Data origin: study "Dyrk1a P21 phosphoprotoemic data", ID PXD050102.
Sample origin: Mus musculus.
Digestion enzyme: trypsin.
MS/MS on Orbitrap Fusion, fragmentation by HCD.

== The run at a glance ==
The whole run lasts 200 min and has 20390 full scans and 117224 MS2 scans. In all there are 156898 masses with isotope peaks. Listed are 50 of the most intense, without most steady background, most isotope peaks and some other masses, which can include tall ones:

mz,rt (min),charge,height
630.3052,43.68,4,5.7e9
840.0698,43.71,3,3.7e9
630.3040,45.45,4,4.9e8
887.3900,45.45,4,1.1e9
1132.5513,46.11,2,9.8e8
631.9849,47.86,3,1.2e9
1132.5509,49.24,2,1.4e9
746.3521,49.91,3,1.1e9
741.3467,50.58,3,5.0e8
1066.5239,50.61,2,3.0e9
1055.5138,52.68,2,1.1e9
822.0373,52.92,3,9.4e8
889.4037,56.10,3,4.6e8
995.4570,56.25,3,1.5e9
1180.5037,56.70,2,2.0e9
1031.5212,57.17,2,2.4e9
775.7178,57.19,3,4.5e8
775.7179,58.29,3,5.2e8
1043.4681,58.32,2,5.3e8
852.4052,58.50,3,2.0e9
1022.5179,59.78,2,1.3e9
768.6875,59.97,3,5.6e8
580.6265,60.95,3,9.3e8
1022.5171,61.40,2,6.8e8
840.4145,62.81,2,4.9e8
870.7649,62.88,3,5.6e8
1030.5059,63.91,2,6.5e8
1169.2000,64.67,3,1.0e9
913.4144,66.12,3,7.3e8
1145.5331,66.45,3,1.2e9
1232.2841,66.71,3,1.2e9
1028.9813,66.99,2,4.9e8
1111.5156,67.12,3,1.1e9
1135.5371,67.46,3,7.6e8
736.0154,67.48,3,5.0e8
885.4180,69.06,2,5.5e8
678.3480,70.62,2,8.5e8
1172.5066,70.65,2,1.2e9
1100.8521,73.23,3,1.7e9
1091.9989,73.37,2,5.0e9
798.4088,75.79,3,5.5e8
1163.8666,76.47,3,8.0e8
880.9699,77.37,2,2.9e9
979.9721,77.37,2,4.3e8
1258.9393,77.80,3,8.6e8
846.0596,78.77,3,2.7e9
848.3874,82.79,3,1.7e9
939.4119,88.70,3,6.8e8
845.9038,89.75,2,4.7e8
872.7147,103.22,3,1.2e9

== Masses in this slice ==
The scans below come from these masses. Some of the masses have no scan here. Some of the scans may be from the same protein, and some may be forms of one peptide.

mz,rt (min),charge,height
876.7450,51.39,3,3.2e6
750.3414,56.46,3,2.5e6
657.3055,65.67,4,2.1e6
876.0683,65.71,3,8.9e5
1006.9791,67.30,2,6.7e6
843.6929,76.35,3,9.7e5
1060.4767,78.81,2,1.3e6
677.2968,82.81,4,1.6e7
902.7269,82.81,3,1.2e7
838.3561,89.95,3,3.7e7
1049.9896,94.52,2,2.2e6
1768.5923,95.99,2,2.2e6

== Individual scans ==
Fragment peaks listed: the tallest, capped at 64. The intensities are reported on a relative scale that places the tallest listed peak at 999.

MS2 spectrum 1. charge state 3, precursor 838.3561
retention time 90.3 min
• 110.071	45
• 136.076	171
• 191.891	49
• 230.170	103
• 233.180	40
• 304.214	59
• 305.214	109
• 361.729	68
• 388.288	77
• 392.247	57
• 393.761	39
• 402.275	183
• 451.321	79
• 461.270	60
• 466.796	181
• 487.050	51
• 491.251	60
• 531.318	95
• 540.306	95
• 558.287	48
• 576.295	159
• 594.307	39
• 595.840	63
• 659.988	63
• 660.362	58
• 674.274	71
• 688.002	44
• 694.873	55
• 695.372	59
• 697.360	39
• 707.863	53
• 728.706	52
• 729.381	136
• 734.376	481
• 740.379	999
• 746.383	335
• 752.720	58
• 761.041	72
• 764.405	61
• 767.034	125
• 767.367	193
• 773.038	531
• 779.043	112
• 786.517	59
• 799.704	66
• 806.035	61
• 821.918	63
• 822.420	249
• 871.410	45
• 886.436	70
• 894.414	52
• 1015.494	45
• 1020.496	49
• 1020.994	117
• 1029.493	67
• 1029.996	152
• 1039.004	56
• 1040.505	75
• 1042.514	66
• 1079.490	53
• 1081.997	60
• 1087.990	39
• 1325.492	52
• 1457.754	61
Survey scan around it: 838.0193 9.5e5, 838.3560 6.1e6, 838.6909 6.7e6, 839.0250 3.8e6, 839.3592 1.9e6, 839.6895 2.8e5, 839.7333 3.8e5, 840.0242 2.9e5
Fragment ions: 451.321: y(1) +K[+304.2071], 304.214: y(2)++ +R, 361.729: y(3)++ +D, 540.306: y(6)++ +LED, 707.863: y(9)++ +GYD, 764.405: y(10)++ +I, 821.918: y(11)++ +D, 886.436: y(12)++ +E, 1040.505: y(15)-NH3++, 110.071: imm. H, 136.076: imm. Y, 305.214: cleaved tag
Rank 1: [+42.0106]-MY[+79.9663]TSHEDIGYDLEDDRK[+304.2071], probability 45% / [+42.0106]-MYTS[+79.9663]HEDIGYDLEDDRK[+304.2071], probability 25% / [+42.0106]-MYT[+79.9663]SHEDIGYDLEDDRK[+304.2071], probability 15%
From: Monocarboxylate transporter 14 (Slc16a14, Q8K1C7)

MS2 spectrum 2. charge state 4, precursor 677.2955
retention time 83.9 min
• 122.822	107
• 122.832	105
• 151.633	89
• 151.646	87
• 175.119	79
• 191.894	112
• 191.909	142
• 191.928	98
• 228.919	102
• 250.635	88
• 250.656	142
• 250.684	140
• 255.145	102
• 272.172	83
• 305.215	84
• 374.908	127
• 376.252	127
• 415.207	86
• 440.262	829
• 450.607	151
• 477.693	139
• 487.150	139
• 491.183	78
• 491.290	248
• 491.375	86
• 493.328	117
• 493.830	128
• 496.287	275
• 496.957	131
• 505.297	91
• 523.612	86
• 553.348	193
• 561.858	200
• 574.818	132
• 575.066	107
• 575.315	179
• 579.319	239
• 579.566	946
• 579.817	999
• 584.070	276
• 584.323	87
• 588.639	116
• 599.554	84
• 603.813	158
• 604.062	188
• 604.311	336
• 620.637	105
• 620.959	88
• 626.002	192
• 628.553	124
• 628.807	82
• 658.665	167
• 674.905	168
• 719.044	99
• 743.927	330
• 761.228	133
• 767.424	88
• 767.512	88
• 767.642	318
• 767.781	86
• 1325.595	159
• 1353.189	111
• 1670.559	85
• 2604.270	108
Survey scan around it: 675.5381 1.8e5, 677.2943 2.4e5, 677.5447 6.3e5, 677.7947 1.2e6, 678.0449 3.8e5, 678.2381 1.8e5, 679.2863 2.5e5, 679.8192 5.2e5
Fragment ions: 175.119: y(1) +R, 272.172: y(2) +P, 440.262: y(4) +PA, 553.348: y(5) +I, 493.328: y(6)++ +K[+304.2071], 561.858: y(7)++ +H, 374.908: y(7)+++, 674.905: y(9)++ +PE, 376.252: b(1) +[+304.2071]-A, 255.145: y(2)-NH3, 305.215: cleaved tag, 493.830: y(6)++ iso1
Rank 1: [+304.2071]-AQS[+79.9663]GT[+79.9663]DS[+79.9663]S[+79.9663]PEHK[+304.2071]IPAPR, probability 90%
From: Serine/arginine repetitive matrix protein 2 (Srrm2, Q8BTI8)

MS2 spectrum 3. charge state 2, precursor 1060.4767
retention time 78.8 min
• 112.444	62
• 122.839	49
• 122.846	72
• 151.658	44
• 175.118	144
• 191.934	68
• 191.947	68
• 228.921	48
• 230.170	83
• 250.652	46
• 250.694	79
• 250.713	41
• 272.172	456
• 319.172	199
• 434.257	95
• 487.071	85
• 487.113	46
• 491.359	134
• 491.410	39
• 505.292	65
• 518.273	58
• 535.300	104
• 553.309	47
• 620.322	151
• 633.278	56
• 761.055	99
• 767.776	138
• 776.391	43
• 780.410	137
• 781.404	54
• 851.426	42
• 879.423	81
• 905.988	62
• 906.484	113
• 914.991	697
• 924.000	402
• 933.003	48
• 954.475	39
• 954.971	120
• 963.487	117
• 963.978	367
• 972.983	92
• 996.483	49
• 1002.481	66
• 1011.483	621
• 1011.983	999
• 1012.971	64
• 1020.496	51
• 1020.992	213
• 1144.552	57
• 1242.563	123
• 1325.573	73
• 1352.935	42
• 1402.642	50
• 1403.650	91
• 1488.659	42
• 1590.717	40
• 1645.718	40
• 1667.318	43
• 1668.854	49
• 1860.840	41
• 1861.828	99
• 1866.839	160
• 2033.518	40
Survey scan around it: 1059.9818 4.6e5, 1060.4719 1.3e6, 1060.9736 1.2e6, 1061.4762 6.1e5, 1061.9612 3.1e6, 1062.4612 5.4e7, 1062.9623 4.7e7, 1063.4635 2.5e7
Fragment ions: 175.118: y(1) +R, 272.172: y(2) +P, 633.278: y(5) +PPS[+79.9663], 434.257: b(1) +[+304.2071]-E, 505.292: b(2) +A, 620.322: b(3) +D, 879.423: b(5) +C[+57.0215]V, 1242.563: b(8) +FTD, 535.300: y(5)-H3PO4, 780.410: y(8)-H3PO4, 996.483: y(10)-H3PO4, 1402.642: y(13)-H3PO4, 851.426: a(5), 1011.483: precursor-H3PO4++, 1011.983: precursor-H3PO4++ iso1
Rank 1: [+304.2071]-EADC[+57.0215]VFTDASSPPS[+79.9663]PR, probability 70% / [+304.2071]-EADC[+57.0215]VFTDASS[+79.9663]PPSPR, probability 25% / [+304.2071]-EADC[+57.0215]VFTDAS[+79.9663]SPPSPR, probability 5%
From: Roundabout homolog 4 (Robo4, Q8C310)

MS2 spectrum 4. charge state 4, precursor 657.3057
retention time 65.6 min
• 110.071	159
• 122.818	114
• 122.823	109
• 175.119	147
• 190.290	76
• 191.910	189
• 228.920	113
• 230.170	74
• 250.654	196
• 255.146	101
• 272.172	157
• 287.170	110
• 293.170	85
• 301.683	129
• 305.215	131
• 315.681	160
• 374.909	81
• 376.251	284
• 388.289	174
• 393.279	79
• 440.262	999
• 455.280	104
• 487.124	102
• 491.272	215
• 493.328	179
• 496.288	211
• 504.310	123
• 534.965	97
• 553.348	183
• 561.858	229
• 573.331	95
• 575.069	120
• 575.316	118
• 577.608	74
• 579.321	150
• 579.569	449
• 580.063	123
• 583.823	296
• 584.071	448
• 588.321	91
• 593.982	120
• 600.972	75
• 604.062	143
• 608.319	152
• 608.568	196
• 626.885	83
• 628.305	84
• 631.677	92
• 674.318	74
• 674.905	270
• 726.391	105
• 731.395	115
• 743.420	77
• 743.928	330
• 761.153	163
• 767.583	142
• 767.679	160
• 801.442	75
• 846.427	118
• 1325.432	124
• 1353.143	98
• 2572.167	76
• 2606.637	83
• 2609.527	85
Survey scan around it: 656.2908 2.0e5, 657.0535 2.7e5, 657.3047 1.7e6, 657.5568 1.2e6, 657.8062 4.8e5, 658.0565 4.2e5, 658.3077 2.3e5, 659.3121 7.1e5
Compared with scan 2, the neutral mass is about 79.96 Da lighter. Shared peaks include scan 2's y(1), y(2), y(4), y(5), y(6)++, y(7)++, y(7)+++ and y(9)++.
Fragment ions: 175.119: y(1) +R, 272.172: y(2) +P, 440.262: y(4) +PA, 553.348: y(5) +I, 493.328: y(6)++ +K[+304.2071], 561.858: y(7)++ +H, 374.909: y(7)+++, 674.905: y(9)++ +PE, 376.251: b(1) +[+304.2071]-A, 504.310: b(2) +Q, 255.146: y(2)-NH3, 573.331: b(3)-H3PO4, 731.395: b(5)-H3PO4, 846.427: b(6)-H3PO4, 110.071: imm. H, 305.215: cleaved tag
Rank 1: [+304.2071]-AQS[+79.9663]GTDS[+79.9663]S[+79.9663]PEHK[+304.2071]IPAPR, probability 95%
From: Serine/arginine repetitive matrix protein 2 (Srrm2, Q8BTI8)

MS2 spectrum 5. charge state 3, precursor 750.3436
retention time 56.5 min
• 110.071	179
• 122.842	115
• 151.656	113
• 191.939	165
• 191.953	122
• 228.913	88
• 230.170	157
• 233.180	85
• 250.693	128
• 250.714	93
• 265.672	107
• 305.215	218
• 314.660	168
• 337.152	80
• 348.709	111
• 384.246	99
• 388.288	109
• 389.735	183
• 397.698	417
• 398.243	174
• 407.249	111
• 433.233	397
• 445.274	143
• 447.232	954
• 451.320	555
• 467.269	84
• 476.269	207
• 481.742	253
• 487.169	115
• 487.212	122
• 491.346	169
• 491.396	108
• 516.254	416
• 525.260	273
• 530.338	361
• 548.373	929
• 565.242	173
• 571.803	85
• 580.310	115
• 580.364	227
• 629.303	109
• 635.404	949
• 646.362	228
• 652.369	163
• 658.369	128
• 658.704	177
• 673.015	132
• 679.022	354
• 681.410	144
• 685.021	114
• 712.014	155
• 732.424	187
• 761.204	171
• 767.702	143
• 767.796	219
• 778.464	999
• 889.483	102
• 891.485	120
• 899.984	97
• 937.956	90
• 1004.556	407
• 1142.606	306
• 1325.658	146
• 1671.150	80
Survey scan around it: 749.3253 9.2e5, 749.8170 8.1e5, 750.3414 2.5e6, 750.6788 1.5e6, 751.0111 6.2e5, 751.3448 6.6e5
Fragment ions: 451.320: y(1) +K[+304.2071], 580.364: y(2) +E, 681.410: y(3) +T, 778.464: y(4) +P, 389.735: y(4)++, 1004.556: y(6) +PE, 314.660: b(2)++ +[+304.2071]-RS[+79.9663], 530.338: b(2)-H3PO4, 265.672: b(2)-H3PO4++, 397.698: b(4)-H3PO4++, 447.232: b(5)-H3PO4++, 487.212: b(5)-H2O++, 305.215: cleaved tag
Rank 1: [+304.2071]-RS[+79.9663]PS[+79.9663]VSS[+79.9663]PEPTEK[+304.2071], probability 80% / [+304.2071]-RS[+79.9663]PS[+79.9663]VS[+79.9663]SPEPTEK[+304.2071], probability 15%
From: Serine/arginine repetitive matrix protein 2 (Srrm2, Q8BTI8)

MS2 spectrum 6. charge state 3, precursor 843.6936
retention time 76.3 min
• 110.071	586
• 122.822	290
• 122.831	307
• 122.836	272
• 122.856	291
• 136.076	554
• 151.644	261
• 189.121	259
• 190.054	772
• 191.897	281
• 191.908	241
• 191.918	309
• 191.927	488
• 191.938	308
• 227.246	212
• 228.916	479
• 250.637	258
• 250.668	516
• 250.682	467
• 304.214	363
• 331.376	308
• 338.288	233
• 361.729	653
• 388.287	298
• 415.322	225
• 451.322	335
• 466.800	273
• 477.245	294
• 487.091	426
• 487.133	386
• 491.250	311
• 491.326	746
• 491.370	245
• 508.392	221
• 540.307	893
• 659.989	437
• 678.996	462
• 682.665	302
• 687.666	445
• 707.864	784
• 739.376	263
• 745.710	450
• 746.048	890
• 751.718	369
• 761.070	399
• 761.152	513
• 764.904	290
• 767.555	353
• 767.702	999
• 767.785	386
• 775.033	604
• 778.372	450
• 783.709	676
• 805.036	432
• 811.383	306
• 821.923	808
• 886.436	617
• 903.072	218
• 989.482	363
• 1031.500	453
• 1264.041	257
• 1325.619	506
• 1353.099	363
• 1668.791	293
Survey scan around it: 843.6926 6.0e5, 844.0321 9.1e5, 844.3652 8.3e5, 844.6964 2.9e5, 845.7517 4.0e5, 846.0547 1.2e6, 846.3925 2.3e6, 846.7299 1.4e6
Fragment ions: 451.322: y(1) +K[+304.2071], 304.214: y(2)++ +R, 361.729: y(3)++ +D, 540.307: y(6)++ +LED, 707.864: y(9)++ +GYD, 821.923: y(11)++ +DI, 886.436: y(12)++ +E, 190.054: b(1) +[+42.0106]-M[+15.9949], 989.482: y(14)-H3PO4++, 110.071: imm. H, 136.076: imm. Y
Rank 1: [+42.0106]-M[+15.9949]YTS[+79.9663]HEDIGYDLEDDRK[+304.2071], probability 90% / [+42.0106]-M[+15.9949]YT[+79.9663]SHEDIGYDLEDDRK[+304.2071], probability 5%
From: Monocarboxylate transporter 14 (Slc16a14, Q8K1C7)

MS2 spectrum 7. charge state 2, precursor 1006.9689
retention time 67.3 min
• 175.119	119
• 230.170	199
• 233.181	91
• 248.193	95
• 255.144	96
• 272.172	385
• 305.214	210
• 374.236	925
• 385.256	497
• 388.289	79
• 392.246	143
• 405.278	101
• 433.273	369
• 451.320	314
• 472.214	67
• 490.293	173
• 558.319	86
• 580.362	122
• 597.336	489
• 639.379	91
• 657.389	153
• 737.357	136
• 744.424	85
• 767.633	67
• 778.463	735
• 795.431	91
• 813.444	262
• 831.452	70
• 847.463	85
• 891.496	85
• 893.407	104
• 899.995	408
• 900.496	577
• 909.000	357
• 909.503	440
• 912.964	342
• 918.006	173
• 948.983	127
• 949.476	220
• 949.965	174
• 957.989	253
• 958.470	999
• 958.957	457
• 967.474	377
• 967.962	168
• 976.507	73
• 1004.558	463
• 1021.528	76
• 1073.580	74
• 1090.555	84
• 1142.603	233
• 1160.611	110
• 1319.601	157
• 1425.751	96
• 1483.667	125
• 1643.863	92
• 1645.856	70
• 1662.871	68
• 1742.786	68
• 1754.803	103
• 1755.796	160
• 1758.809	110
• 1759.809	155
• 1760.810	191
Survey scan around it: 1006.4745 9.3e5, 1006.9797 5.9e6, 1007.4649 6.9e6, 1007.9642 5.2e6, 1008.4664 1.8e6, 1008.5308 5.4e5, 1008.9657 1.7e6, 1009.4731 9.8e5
Fragment ions: 451.320: y(1) +K[+304.2071], 580.362: y(2) +E, 778.463: y(4) +PT, 1004.558: y(6) +PE, 472.214: b(1) +[+304.2071]-S[+79.9663], 1073.580: y(7)-H3PO4, 1160.611: y(8)-H3PO4, 558.319: b(3)-H3PO4, 657.389: b(4)-H3PO4, 737.357: b(4)-H2O, 744.424: b(5)-H3PO4, 957.989: precursor-H3PO4++, 305.214: cleaved tag
Rank 1: [+304.2071]-S[+79.9663]PSVSS[+79.9663]PEPTEK[+304.2071], probability 85% / anything else, probability 15%
From: Serine/arginine repetitive matrix protein 2 (Srrm2, Q8BTI8)

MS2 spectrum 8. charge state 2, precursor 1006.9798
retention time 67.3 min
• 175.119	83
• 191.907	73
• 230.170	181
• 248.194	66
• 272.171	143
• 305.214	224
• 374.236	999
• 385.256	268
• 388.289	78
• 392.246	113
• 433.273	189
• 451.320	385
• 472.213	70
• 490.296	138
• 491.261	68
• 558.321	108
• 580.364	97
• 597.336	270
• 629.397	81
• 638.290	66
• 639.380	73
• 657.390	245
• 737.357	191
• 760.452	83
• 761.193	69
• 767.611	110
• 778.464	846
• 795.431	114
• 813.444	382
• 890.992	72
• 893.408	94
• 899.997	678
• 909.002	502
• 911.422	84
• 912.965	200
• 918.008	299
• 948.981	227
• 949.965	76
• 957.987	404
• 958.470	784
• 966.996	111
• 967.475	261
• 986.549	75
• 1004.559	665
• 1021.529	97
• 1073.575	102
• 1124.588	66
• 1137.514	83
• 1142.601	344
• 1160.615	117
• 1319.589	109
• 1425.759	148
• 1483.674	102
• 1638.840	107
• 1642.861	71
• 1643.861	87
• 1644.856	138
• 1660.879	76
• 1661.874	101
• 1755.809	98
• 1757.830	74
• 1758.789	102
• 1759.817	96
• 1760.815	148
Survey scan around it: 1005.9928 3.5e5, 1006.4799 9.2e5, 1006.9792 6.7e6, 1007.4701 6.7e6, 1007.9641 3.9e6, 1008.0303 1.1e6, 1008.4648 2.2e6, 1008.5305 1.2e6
The same precursor as scan 7 and at about the same time. Recurring here: scan 7's b(1), y(1), y(2), y(4) and y(6).
Fragment ions: 451.320: y(1) +K[+304.2071], 580.364: y(2) +E, 778.464: y(4) +PT, 1004.559: y(6) +PE, 472.213: b(1) +[+304.2071]-S[+79.9663], 760.452: y(4)-H2O, 986.549: y(6)-H2O, 1073.575: y(7)-H3PO4, 1160.615: y(8)-H3PO4, 558.321: b(3)-H3PO4, 638.290: b(3)-H2O, 657.390: b(4)-H3PO4, 737.357: b(4)-H2O, 911.422: b(6)-H3PO4, 1137.514: b(8)-H3PO4, 957.987: precursor-H3PO4++, 305.214: cleaved tag
Rank 1: [+304.2071]-S[+79.9663]PSVSS[+79.9663]PEPTEK[+304.2071], probability 90% / [+304.2071]-S[+79.9663]PSVS[+79.9663]SPEPTEK[+304.2071], probability 5%
From: Serine/arginine repetitive matrix protein 2 (Srrm2, Q8BTI8)

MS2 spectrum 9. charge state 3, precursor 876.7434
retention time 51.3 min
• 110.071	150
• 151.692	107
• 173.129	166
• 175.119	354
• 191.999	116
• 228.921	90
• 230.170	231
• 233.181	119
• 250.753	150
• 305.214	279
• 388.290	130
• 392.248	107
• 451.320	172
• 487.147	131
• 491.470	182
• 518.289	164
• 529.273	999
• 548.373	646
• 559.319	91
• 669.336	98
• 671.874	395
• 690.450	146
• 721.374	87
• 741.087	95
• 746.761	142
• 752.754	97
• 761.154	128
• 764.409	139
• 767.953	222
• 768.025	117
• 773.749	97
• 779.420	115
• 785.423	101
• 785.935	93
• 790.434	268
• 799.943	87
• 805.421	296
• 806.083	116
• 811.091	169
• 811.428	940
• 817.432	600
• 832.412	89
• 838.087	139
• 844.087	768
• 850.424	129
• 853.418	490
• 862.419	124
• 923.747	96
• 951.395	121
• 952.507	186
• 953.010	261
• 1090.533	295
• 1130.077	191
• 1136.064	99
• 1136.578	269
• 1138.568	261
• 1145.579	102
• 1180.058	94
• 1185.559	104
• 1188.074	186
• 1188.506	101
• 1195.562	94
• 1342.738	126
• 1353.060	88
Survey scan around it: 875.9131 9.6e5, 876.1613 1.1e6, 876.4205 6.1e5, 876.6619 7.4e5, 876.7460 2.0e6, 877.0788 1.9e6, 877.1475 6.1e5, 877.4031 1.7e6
Fragment ions: 175.119: y(1) +R, 529.273: y(4) +PQE, 951.395: y(8), 392.248: b(1) +[+304.2071]-S, 1188.506: b(8), 669.336: y(6)-H3PO4, 853.418: y(8)-H3PO4, 1342.738: y(10)-H3PO4, 671.874: y(10)-H3PO4++, 785.935: y(12)-H3PO4++, 518.289: b(3)-H3PO4, 862.419: b(6)-H3PO4, 1090.533: b(8)-H3PO4, 790.434: b(10)-H3PO4++, 844.087: precursor-H3PO4+++, 305.214: cleaved tag
Rank 1: [+304.2071]-SGS[+79.9663]SQELDGK[+304.2071]PSAS[+79.9663]PQER, probability 65% / [+304.2071]-SGSS[+79.9663]QELDGK[+304.2071]PSAS[+79.9663]PQER, probability 20% / anything else, probability 15%
From: Serine/arginine repetitive matrix protein 2 (Srrm2, Q8BTI8)

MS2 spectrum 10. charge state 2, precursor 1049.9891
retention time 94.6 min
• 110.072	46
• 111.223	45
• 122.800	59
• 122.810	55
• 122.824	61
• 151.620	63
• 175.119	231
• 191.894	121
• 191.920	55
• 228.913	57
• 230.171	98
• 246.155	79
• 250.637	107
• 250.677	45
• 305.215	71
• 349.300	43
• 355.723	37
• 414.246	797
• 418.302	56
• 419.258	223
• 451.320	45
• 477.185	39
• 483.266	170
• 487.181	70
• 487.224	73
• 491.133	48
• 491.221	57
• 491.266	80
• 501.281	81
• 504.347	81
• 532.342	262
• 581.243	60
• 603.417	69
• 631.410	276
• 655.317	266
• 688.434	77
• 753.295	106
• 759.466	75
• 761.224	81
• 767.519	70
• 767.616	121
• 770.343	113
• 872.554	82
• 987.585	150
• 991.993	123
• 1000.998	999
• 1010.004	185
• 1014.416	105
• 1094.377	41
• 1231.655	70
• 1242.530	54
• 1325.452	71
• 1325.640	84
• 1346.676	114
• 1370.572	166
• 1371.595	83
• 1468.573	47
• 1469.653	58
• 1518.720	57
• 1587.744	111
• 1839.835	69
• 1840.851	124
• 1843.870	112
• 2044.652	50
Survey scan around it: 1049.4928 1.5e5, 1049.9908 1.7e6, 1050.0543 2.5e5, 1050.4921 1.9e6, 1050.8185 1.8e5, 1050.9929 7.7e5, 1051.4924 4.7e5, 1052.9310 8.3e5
Fragment ions: 175.119: y(1) +R, 246.155: y(2) +A, 414.246: y(4) +PA, 581.243: y(5) +S[+79.9663], 753.295: y(7) +GD, 1468.573: y(14), 419.258: b(1) +[+304.2071]-N, 532.342: b(2) +L, 631.410: b(3) +V, 688.434: b(4) +G, 759.466: b(5) +A, 872.554: b(6) +L, 987.585: b(7) +D, 1231.655: b(9) +ED, 1346.676: b(10) +D, 1518.720: b(12) +GD, 483.266: y(5)-H3PO4, 655.317: y(7)-H3PO4, 770.343: y(8)-H3PO4, 1014.416: y(10)-H3PO4, 1094.377: y(10)-H2O, 1242.530: y(12)-H3PO4, 1370.572: y(14)-H3PO4, 1469.653: y(15)-H3PO4, 1587.744: b(13)-H3PO4, 504.347: a(2), 603.417: a(3), 1000.998: precursor-H3PO4++, 305.215: cleaved tag
Rank 1: [+304.2071]-NLVGALDEDDGDS[+79.9663]PAAR, probability 99%
From: Ankyrin repeat domain-containing protein SOWAHC (Sowahc, Q8C0J6)

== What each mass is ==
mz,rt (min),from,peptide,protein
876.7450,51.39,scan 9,[+304.2071]-SGS[+79.9663]SQELDGK[+304.2071]PSAS[+79.9663]PQER (site uncertain),Srrm2
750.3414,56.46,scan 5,[+304.2071]-RS[+79.9663]PS[+79.9663]VSS[+79.9663]PEPTEK[+304.2071] (site uncertain),Srrm2
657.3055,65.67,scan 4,[+304.2071]-AQS[+79.9663]GTDS[+79.9663]S[+79.9663]PEHK[+304.2071]IPAPR,Srrm2
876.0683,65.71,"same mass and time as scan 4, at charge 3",[+304.2071]-AQS[+79.9663]GTDS[+79.9663]S[+79.9663]PEHK[+304.2071]IPAPR,Srrm2
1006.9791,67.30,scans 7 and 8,[+304.2071]-S[+79.9663]PSVSS[+79.9663]PEPTEK[+304.2071] (site uncertain),Srrm2
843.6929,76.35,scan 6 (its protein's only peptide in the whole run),[+42.0106]-M[+15.9949]YTS[+79.9663]HEDIGYDLEDDRK[+304.2071] (site uncertain),Slc16a14 (rests on one peptide)
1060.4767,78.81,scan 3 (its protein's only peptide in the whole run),[+304.2071]-EADC[+57.0215]VFTDASSPPS[+79.9663]PR (site uncertain),Robo4 (rests on one peptide)
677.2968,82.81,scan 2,[+304.2071]-AQS[+79.9663]GT[+79.9663]DS[+79.9663]S[+79.9663]PEHK[+304.2071]IPAPR,Srrm2
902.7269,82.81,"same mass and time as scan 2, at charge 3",[+304.2071]-AQS[+79.9663]GT[+79.9663]DS[+79.9663]S[+79.9663]PEHK[+304.2071]IPAPR,Srrm2
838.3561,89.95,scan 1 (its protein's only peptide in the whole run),[+42.0106]-MY[+79.9663]TSHEDIGYDLEDDRK[+304.2071] (site uncertain),Slc16a14 (rests on one peptide)
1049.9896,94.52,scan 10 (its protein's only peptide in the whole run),[+304.2071]-NLVGALDEDDGDS[+79.9663]PAAR,Sowahc (rests on one peptide)
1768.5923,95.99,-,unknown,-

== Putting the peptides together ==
- Scans 2, 4, 5, 7, 8 and 9: 4 peptides of Serine/arginine repetitive matrix protein 2 (Srrm2, Q8BTI8). These scans cover residues 1495-1512, 1570-1586 and 1682-1694 of its 2703 residues.